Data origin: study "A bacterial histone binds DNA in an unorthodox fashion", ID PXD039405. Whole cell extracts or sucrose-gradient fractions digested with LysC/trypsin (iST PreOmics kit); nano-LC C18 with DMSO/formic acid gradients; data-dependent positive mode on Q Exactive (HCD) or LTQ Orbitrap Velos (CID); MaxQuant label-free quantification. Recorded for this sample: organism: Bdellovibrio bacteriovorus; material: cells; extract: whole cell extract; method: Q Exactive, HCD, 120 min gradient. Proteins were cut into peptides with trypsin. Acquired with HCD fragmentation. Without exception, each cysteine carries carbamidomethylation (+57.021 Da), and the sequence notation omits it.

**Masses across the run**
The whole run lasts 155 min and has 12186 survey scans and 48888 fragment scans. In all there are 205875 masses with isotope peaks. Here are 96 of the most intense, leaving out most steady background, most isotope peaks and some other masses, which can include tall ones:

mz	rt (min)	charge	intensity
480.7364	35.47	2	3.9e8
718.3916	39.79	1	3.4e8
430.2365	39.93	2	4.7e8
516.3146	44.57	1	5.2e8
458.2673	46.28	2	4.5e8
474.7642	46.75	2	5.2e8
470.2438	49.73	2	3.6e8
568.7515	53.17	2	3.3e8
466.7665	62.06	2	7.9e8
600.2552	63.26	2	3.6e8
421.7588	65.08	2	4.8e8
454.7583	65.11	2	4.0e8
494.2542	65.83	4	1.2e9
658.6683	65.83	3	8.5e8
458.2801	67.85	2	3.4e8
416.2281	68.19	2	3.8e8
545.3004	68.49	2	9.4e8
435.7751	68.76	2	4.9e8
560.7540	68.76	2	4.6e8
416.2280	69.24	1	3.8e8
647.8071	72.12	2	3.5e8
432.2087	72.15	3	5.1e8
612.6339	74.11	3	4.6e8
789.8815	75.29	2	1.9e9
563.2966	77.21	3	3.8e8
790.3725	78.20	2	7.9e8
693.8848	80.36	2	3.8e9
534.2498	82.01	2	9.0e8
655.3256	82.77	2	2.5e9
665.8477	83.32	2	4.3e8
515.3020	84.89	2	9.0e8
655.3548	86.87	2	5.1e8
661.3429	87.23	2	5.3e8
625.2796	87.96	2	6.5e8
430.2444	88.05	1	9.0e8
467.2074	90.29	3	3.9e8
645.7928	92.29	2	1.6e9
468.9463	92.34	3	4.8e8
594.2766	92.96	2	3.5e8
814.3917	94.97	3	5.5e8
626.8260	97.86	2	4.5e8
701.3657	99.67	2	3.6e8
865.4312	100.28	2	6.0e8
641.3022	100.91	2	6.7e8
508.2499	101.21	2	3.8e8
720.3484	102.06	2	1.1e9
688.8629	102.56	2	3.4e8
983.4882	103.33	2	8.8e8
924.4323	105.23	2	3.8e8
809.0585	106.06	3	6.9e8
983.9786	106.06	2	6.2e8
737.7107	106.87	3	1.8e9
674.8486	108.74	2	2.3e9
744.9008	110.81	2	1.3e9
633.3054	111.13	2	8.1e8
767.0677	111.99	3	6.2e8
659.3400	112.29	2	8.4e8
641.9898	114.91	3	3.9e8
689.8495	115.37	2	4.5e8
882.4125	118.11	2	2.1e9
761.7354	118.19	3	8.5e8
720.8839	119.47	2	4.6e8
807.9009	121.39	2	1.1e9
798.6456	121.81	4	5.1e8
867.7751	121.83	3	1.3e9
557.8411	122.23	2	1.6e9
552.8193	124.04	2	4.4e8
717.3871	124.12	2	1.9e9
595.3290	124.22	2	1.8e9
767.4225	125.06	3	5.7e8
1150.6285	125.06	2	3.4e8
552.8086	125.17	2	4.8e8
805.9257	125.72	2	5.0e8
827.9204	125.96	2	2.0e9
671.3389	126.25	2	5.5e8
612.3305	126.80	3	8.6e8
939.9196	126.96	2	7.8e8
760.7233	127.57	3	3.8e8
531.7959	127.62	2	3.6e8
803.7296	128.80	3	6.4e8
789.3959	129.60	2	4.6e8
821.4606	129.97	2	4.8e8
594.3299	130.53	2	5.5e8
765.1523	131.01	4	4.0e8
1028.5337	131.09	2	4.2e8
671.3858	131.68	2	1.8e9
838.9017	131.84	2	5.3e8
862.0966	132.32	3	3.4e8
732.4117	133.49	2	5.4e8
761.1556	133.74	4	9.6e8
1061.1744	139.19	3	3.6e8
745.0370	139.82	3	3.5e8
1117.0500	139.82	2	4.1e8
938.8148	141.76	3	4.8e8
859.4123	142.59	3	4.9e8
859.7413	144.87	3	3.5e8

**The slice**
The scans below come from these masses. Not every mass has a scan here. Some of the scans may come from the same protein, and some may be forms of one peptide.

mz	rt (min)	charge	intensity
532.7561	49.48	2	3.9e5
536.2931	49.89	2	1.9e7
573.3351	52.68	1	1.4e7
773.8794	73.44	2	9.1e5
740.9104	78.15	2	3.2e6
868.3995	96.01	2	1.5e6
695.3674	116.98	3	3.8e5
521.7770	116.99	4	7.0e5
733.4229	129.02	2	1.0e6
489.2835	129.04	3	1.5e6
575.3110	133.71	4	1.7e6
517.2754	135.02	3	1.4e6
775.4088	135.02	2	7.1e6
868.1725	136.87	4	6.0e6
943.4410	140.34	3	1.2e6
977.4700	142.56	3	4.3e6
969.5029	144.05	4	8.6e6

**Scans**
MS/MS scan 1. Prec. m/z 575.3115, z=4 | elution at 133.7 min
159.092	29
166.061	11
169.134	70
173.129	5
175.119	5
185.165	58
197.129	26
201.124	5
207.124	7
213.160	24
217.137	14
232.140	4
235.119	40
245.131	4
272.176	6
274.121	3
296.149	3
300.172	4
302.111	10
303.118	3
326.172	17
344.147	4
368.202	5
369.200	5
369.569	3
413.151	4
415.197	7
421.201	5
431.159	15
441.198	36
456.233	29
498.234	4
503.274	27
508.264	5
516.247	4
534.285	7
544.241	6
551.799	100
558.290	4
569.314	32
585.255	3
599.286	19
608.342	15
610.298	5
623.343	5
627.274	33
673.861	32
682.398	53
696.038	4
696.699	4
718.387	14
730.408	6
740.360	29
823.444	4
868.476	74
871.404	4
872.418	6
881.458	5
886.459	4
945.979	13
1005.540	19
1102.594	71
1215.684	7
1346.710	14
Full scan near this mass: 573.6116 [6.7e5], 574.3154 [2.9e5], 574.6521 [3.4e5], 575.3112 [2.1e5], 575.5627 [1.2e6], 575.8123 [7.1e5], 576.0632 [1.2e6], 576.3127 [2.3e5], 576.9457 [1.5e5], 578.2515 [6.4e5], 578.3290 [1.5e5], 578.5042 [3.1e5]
Peptide call: LVPVEDWIMLPHWLISHGR (confidence 99%)
Explained peaks: 159.09 is imm. W | 169.13 is int(VP-28) | 173.13 is int(IS-28) | 175.12 is y1 | 185.17 is a2 | 197.13 is int(VP) | 201.12 is int(IS) | 207.12 is int(PH-28) | 213.16 is b2 | 217.14 is int(IM-28) | 232.14 is y2 | 235.12 is int(PH) | 245.13 is int(IM) | 272.18 is int(WI-28) | 274.12 is int(DW-28) | 300.17 is int(WI) | 302.11 is int(DW) | 326.17 is int(PVE) | 344.15 is int(VED) | 368.20 is y9^3+ | 369.20 is y3 | 415.20 is int(DWI) | 421.20 is int(PHW) | 431.16 is int(EDW) | 441.20 is int(PVED) | 456.23 is y4 | 503.27 is y8^2+ | 534.29 is int(LPHW) | 544.24 is int(EDWI) | 551.80 is y9^2+ | 569.31 is y5 | 608.34 is y10^2+ | 627.27 is int(PVEDW) | 673.86 is y11^2+ | 682.40 is y6 | 730.41 is y12^2+ | 740.36 is int(PVEDWI) | 823.44 is y13^2+ | 868.48 is y7 | 1005.54 is y8 | 1102.59 is y9 | 1215.68 is y10 | 1346.71 is y11

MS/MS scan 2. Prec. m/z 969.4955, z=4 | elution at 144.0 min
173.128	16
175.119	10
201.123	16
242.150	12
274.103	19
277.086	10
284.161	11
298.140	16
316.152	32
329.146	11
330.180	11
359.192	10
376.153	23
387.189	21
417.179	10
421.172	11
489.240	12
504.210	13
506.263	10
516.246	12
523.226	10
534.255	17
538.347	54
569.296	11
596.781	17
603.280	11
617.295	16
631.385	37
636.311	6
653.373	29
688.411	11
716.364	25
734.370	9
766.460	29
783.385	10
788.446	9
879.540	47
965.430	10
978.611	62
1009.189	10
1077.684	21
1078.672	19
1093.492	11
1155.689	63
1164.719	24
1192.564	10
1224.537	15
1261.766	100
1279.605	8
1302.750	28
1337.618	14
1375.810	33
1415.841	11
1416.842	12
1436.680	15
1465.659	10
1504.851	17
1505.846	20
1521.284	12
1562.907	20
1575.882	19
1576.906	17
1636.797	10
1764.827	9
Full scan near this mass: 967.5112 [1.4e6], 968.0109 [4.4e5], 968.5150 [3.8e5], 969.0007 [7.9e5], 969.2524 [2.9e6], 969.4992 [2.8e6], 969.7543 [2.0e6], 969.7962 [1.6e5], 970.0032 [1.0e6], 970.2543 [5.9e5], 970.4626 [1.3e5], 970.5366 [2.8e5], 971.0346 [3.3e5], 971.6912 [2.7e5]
Peptide call: unidentified

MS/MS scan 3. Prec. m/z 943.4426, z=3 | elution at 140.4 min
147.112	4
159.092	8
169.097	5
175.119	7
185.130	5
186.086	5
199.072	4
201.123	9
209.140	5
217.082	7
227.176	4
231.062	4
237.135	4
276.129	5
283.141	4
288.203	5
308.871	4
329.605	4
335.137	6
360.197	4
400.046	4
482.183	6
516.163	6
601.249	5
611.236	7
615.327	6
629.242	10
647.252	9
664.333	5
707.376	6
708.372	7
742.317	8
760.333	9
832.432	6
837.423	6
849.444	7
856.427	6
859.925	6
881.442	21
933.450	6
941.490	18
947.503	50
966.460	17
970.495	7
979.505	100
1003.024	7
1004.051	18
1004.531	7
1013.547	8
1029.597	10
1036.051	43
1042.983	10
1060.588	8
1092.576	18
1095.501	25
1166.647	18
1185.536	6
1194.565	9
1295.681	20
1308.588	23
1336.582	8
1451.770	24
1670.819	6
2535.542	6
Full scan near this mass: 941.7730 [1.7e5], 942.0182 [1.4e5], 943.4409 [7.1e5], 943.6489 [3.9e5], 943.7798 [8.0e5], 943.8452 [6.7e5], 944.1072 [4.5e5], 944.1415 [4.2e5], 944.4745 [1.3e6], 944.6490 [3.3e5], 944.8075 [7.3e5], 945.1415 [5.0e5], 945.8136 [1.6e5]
Peptide call: LKFDWEDMDGVLANVEEEYQELR (confidence 90%)
Explained peaks: 159.09 is imm. W | 175.12 is y1 | 288.20 is y2 | 708.37 is y5 | 837.42 is y6 | 966.46 is y7 | 1095.50 is y8 | 1194.57 is y9 | 1308.59 is y10 | 1336.58 is b11

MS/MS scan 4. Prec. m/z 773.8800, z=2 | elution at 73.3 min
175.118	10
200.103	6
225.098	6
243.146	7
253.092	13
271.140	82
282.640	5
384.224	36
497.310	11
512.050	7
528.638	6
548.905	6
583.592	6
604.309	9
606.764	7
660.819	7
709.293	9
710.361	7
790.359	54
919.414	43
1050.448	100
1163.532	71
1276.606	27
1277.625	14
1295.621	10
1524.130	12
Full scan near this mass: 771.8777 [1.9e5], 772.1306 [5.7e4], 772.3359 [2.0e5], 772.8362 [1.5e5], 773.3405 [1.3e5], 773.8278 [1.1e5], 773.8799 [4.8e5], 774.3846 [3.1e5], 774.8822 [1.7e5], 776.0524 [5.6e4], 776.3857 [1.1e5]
Peptide call: AAQIIMEGETQAER (confidence 99%)
Explained peaks: 175.12 is y1 | 200.10 is int(AQ) | 243.15 is a3 | 271.14 is b3 | 384.22 is b4 | 497.31 is b5 | 604.31 is y5 | 790.36 is y7 | 919.41 is y8 | 1050.45 is y9 | 1163.53 is y10 | 1276.61 is y11

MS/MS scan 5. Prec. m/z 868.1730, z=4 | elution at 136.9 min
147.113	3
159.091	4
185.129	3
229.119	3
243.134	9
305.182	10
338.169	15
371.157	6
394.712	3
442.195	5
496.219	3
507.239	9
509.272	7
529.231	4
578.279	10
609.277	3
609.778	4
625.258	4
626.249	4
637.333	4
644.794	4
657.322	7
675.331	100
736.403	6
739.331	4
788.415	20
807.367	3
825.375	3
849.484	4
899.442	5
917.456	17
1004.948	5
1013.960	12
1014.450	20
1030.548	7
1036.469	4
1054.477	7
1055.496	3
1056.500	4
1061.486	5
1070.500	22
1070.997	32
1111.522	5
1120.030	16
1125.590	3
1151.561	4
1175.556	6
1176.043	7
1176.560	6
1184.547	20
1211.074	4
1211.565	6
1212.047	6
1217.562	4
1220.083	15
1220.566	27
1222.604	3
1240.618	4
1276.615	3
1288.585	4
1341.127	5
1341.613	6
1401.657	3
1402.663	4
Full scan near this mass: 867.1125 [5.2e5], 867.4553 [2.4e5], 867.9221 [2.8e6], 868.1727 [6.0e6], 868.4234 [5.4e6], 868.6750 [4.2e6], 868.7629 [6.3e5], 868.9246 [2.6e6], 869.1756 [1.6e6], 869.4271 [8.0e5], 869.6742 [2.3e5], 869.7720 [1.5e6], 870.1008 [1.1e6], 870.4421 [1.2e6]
Peptide call: EQTHESLTQYAIEETHELVEALELPASDASK at M+1 (confidence 99%)
Explained peaks: 147.11 is y1 | 185.13 is int(AI) | 229.12 is int(VE) | 243.13 is int(IE) | 305.18 is y3 | 338.17 is y7^2+ | 371.16 is int(PASD) | 394.71 is y8^2+ | 442.20 is int(PASDA) | 496.22 is b4 | 507.24 is y5 | 578.28 is y6 | 609.28 is b10^2+ | 609.78 is b10^2+ 13C | 625.26 is b5 | 644.79 is b11^2+ | 657.32 is y7-18 | 675.33 is y7 | 788.42 is y8 | 807.37 is b7-18 | 825.38 is b7 | 899.44 is y9-18 | 917.46 is y9 | 1004.95 is b17-18^2+ | 1013.96 is b17^2+ | 1030.55 is y10 | 1036.47 is b9-18 | 1054.48 is b9 | 1055.50 is b28^3+ | 1061.49 is b18-18^2+ | 1070.50 is b18^2+ | 1071.00 is b18^2+ 13C | 1111.52 is b19-17^2+ | 1120.03 is b19^2+ | 1175.56 is b20-18^2+ | 1176.04 is b20-17^2+ | 1184.55 is b20^2+ | 1211.07 is b21-18^2+ | 1211.57 is b21-17^2+ | 1217.56 is b10 | 1220.08 is b21^2+ | 1276.62 is b22^2+ | 1288.59 is b11 | 1341.13 is b23^2+ | 1401.66 is b12 | 1402.66 is b12 13C

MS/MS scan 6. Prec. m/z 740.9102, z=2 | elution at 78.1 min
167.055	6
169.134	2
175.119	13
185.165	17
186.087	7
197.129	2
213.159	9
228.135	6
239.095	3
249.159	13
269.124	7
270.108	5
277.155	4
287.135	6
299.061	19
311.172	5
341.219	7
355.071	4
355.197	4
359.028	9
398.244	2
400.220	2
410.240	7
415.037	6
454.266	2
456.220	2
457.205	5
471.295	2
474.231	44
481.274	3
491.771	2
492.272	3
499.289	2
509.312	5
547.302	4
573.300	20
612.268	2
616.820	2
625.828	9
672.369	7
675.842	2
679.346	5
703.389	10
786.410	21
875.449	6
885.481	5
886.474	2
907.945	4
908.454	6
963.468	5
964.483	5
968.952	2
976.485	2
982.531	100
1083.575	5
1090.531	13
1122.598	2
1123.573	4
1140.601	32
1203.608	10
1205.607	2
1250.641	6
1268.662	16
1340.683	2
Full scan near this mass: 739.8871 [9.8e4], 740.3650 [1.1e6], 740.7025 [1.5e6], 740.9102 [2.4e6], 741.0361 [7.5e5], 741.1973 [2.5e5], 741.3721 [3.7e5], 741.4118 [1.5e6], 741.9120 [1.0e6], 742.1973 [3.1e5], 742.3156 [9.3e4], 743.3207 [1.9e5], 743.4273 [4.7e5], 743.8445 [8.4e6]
Peptide call: IVQGTPVNVVPSDR (confidence 99%)
Explained peaks: 169.13 is int(PV-28) | 175.12 is y1 | 185.17 is a2 | 186.09 is int(QG) | 197.13 is int(PV) | 213.16 is b2 | 228.14 is int(VQ) | 269.12 is int(QGT-18) | 287.14 is int(QGT) | 311.17 is int(PVN) | 341.22 is b3 | 355.20 is int(GTPV) | 398.24 is b4 | 410.24 is int(PVNV) | 456.22 is y4-18 | 457.21 is y4-17 | 471.30 is a5 | 474.23 is y4 | 481.27 is b5-18 | 491.77 is y9^2+ | 499.29 is b5 | 509.31 is int(PVNVV) | 573.30 is y5 | 625.83 is y12-18^2+ | 672.37 is y6 | 786.41 is y7 | 885.48 is y8 | 982.53 is y9 | 1083.58 is y10 | 1122.60 is y11-18 | 1123.57 is y11-17 | 1140.60 is y11 | 1250.64 is y12-18 | 1268.66 is y12

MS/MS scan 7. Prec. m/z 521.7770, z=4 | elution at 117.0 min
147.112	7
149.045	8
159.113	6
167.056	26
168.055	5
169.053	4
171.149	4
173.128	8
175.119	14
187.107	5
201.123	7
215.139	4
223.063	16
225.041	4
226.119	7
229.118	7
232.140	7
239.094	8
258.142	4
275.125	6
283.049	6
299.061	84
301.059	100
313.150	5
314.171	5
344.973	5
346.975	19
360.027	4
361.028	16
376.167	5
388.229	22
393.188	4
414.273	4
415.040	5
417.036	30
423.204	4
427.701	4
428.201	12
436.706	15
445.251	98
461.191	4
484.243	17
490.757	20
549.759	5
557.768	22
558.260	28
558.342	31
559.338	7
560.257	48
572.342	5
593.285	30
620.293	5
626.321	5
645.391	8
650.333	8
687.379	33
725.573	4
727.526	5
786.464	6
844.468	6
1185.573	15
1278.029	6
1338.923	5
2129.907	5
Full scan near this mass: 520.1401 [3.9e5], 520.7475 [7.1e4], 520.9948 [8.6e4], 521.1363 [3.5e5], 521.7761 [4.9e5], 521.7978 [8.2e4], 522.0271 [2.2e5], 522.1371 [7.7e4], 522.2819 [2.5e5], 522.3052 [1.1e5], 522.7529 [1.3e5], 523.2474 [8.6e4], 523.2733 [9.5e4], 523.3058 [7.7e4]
Peptide call: HHGEVPQSLEALVELGGVGR (confidence 99%)
Explained peaks: 175.12 is y1 | 232.14 is y2 | 275.13 is b2 | 313.15 is int(PQS) | 314.17 is int(LEA) | 388.23 is y4 | 393.19 is b7^2+ | 427.70 is b8-18^2+ | 436.71 is b8^2+ | 445.25 is y5 | 461.19 is b4 | 484.24 is b9-18^2+ | 557.77 is b10^2+ | 558.34 is y6 | 560.26 is b5 | 593.29 is b11^2+ | 687.38 is y7 | 1185.57 is b11

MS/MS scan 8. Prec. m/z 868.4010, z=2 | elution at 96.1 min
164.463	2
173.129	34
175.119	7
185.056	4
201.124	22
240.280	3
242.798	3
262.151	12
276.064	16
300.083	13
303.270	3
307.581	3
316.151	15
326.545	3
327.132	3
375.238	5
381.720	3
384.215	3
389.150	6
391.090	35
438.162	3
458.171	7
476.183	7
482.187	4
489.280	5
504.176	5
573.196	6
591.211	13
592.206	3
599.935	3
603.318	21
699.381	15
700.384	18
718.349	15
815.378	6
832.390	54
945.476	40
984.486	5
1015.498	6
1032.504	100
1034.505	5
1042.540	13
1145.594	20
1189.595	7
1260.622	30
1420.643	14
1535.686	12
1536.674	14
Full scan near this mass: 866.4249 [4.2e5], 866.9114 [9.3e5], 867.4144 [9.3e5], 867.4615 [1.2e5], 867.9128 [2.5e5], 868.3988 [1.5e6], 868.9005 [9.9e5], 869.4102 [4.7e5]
Peptide call: SLDCDLSLNDNNISR (confidence 99%)
Explained peaks: 173.13 is a2 | 175.12 is y1 | 201.12 is b2 | 262.15 is y2 | 276.06 is int(DC) | 316.15 is b3 | 375.24 is y3 | 389.15 is int(LDC) | 391.09 is int(DCD) | 458.17 is b4-18 | 476.18 is b4 | 489.28 is y4 | 504.18 is int(LDCD) | 573.20 is b5-18 | 591.21 is b5 | 603.32 is y5 | 718.35 is y6 | 815.38 is y7-17 | 832.39 is y7 | 945.48 is y8 | 1015.50 is y9-17 | 1032.50 is y9 | 1145.59 is y10 | 1260.62 is y11 | 1420.64 is y12 | 1535.69 is y13

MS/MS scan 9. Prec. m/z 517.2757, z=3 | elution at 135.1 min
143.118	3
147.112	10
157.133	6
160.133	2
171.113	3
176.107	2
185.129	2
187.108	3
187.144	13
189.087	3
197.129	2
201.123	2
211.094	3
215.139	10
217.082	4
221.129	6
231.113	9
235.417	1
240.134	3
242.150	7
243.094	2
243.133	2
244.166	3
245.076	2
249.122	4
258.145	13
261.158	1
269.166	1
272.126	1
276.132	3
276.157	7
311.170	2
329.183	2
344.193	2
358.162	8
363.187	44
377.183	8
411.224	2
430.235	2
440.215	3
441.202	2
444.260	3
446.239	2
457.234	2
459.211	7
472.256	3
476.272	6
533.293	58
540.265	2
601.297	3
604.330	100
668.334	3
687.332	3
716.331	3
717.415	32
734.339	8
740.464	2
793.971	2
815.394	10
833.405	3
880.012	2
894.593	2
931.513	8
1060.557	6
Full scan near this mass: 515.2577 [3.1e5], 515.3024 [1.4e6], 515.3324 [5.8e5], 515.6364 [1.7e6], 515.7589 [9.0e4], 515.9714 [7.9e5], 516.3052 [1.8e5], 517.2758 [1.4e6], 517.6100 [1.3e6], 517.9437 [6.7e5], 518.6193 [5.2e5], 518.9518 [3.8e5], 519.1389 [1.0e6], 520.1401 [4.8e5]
Peptide call: GAFTLEDVIAGISEK (confidence 99%)
Explained peaks: 143.12 is int(GI-28) | 147.11 is y1 | 157.13 is int(IA-28) | 171.11 is int(GI) | 185.13 is int(IA) | 187.14 is int(TL-28) | 189.09 is int(SE-28) | 197.13 is int(TL-18) | 201.12 is int(IS) | 215.14 is int(TL) | 217.08 is int(SE) | 221.13 is int(FT-28) | 231.11 is int(FT-18) | 242.15 is int(IAG) | 243.13 is int(LE) | 245.08 is int(ED) | 249.12 is int(FT) | 258.15 is y2-18 | 276.13 is b3 | 276.16 is y2 | 329.18 is int(AGIS) | 358.16 is int(LED) | 363.19 is y3 | 377.18 is b4 | 459.21 is int(TLED) | 472.26 is b5-18 | 476.27 is y4 | 533.29 is y5 | 601.30 is b6-18 | 604.33 is y6 | 716.33 is b7-18 | 717.42 is y7 | 734.34 is b7 | 815.39 is b8-18 | 833.41 is b8 | 931.51 is y9 | 1060.56 is y10

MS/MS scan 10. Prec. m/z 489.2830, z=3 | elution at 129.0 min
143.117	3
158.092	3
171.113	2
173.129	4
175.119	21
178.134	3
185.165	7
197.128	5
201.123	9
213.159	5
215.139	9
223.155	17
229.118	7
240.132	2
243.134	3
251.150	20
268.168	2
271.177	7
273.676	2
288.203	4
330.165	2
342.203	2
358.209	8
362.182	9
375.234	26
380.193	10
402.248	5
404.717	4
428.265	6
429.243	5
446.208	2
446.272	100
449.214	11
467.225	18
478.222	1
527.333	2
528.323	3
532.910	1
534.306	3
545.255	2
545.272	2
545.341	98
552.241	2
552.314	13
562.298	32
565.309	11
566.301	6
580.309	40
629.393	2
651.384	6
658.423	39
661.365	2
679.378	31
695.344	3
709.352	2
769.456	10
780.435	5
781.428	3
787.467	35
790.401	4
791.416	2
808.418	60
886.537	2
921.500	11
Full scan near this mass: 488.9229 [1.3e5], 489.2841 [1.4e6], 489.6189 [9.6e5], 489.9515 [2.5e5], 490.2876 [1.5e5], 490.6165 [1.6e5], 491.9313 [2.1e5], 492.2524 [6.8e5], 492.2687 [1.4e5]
Peptide call: HIESLVEIVASLR (confidence 99%)
Explained peaks: 143.12 is int(VA-28) | 158.09 is y1-17 | 171.11 is int(VA) | 173.13 is int(SL-28) | 175.12 is y1 | 185.17 is int(LV-28) | 201.12 is int(SL) | 213.16 is int(LV) | 215.14 is int(IE-28) | 223.16 is a2 | 229.12 is int(VE) | 243.13 is int(IE) | 251.15 is b2 | 271.18 is y2-17 | 288.20 is y2 | 330.17 is int(IES) | 342.20 is int(LVE) | 358.21 is y3-17 | 362.18 is b3-18 | 375.23 is y3 | 380.19 is b3 | 404.72 is b7^2+ | 428.27 is y4-18 | 429.24 is y4-17 | 446.27 is y4 | 449.21 is b4-18 | 467.23 is b4 | 527.33 is y5-18 | 545.34 is y5 | 552.31 is a5 | 562.30 is b5-18 | 580.31 is b5 | 651.38 is a6 | 658.42 is y6 | 661.37 is b6-18 | 679.38 is b6 | 769.46 is y7-18 | 787.47 is y7 | 808.42 is b7 | 886.54 is y8 | 921.50 is b8

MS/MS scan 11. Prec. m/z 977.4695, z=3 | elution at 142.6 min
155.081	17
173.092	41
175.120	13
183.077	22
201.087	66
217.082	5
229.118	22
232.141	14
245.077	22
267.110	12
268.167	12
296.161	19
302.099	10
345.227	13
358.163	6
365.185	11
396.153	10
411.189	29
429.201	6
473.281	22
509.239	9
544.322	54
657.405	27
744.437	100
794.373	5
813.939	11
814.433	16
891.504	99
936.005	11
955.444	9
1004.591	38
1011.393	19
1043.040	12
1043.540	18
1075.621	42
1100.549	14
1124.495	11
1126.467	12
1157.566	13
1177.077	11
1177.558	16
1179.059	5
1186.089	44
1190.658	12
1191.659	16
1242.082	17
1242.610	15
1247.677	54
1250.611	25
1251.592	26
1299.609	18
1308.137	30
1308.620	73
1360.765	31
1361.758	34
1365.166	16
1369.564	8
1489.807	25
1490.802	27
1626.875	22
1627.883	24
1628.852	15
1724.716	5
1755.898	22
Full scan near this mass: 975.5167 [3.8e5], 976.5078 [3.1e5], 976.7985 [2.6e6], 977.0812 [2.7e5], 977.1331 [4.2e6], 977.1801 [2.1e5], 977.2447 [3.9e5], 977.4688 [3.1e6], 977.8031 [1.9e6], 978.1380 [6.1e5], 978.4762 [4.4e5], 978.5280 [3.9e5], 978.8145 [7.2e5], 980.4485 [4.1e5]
Peptide call: EALDEGNDSEIEHELGDALFSLAQLGR at M+2 (confidence 99%)
Explained peaks: 173.09 is a2 | 175.12 is y1 | 183.08 is b2-18 | 201.09 is b2 | 217.08 is int(SE) | 229.12 is int(LD) | 232.14 is y2 | 245.08 is int(DE) | 267.11 is int(EH) | 296.16 is b3-18 | 302.10 is int(DEG) | 345.23 is y3 | 358.16 is int(LDE) | 396.15 is int(EHE) | 411.19 is b4-18 | 429.20 is b4 | 473.28 is y4 | 509.24 is int(EIEH) | 544.32 is y5 | 657.41 is y6 | 744.44 is y7 | 813.94 is y15^2+ | 891.50 is y8 | 1004.59 is y9 | 1043.04 is y19^2+ | 1043.54 is y19^2+ 13C | 1075.62 is y10 | 1100.55 is y20^2+ | 1157.57 is y21^2+ | 1177.08 is y22-18^2+ | 1177.56 is y22-17^2+ | 1186.09 is y22^2+ | 1190.66 is y11 | 1191.66 is y11 13C | 1242.08 is y23-17^2+ | 1247.68 is y12 | 1250.61 is y23^2+ | 1299.61 is y24-17^2+ | 1308.14 is y24^2+ | 1360.77 is y13 | 1361.76 is y13 13C | 1489.81 is y14 | 1490.80 is y14 13C | 1626.88 is y15 | 1627.88 is y15 13C | 1755.90 is y16

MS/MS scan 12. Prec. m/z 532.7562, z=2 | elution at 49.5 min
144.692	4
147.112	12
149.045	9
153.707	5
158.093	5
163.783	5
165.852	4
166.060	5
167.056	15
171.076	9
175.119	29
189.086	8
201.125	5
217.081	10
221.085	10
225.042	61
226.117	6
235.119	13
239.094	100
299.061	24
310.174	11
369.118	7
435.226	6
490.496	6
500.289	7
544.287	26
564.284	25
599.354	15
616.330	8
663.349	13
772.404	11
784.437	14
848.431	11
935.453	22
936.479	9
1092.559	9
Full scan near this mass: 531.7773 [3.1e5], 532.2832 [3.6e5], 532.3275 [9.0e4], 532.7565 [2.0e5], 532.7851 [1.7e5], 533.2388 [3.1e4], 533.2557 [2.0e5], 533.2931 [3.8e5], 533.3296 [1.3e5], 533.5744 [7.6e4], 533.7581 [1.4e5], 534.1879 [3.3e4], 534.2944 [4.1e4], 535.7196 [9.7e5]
Peptide call: TDNAVM[Oxidation]IER (confidence 80%)
Explained peaks: 158.09 is y1-17 | 175.12 is y1 | 189.09 is a2 | 217.08 is b2 | 564.28 is y4 | 599.35 is y5-64 | 663.35 is y5 | 848.43 is y7

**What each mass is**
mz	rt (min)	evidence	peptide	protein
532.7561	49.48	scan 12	TDNAVM[Oxidation]IER (uncertain)	nth, if the peptide is right
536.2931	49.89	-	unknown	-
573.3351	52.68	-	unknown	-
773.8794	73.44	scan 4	AAQIIMEGETQAER	Large Ala/Glu-rich protein (Q6MNR9)
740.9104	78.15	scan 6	IVQGTPVNVVPSDR	Large Ala/Glu-rich protein (Q6MNR9)
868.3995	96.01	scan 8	SLDCDLSLNDNNISR	Large Ala/Glu-rich protein (Q6MNR9)
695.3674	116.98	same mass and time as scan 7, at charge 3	HHGEVPQSLEALVELGGVGR	nth
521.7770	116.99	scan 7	HHGEVPQSLEALVELGGVGR	nth
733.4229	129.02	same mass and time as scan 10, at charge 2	HIESLVEIVASLR	Tetrapyrrole methylase family protein/MazG family protein (Q6MMY5)
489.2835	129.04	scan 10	HIESLVEIVASLR	Tetrapyrrole methylase family protein/MazG family protein (Q6MMY5)
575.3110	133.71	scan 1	LVPVEDWIMLPHWLISHGR	nth
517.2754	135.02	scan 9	GAFTLEDVIAGISEK	Tetrapyrrole methylase family protein/MazG family protein (Q6MMY5)
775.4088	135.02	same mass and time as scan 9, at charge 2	GAFTLEDVIAGISEK	Tetrapyrrole methylase family protein/MazG family protein (Q6MMY5)
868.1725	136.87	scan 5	EQTHESLTQYAIEETHELVEALELPASDASK at M+1	Tetrapyrrole methylase family protein/MazG family protein (Q6MMY5)
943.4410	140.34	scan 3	LKFDWEDMDGVLANVEEEYQELR	Tetrapyrrole methylase family protein/MazG family protein (Q6MMY5)
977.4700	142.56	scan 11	EALDEGNDSEIEHELGDALFSLAQLGR at M+2	Tetrapyrrole methylase family protein/MazG family protein (Q6MMY5)
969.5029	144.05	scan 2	unknown	-

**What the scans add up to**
- Scans 1 and 7: 2 peptides of Endonuclease III (nth, Q6MQ89). These scans cover residues 112-131 and 179-197 of its 221 residues. Scan 12 may belong here too.
- Scans 3, 5, 9, 10 and 11: 5 peptides of Tetrapyrrole methylase family protein/MazG family protein (Bd1485, Q6MMY5). These scans cover residues 32-44, 54-84, 110-124 and 188-237 of its 294 residues.
- Scans 4, 6 and 8: 3 peptides of Large Ala/Glu-rich protein (Bd1169, Q6MNR9). These scans cover residues 29-43, 73-86 and 157-170 of its 794 residues.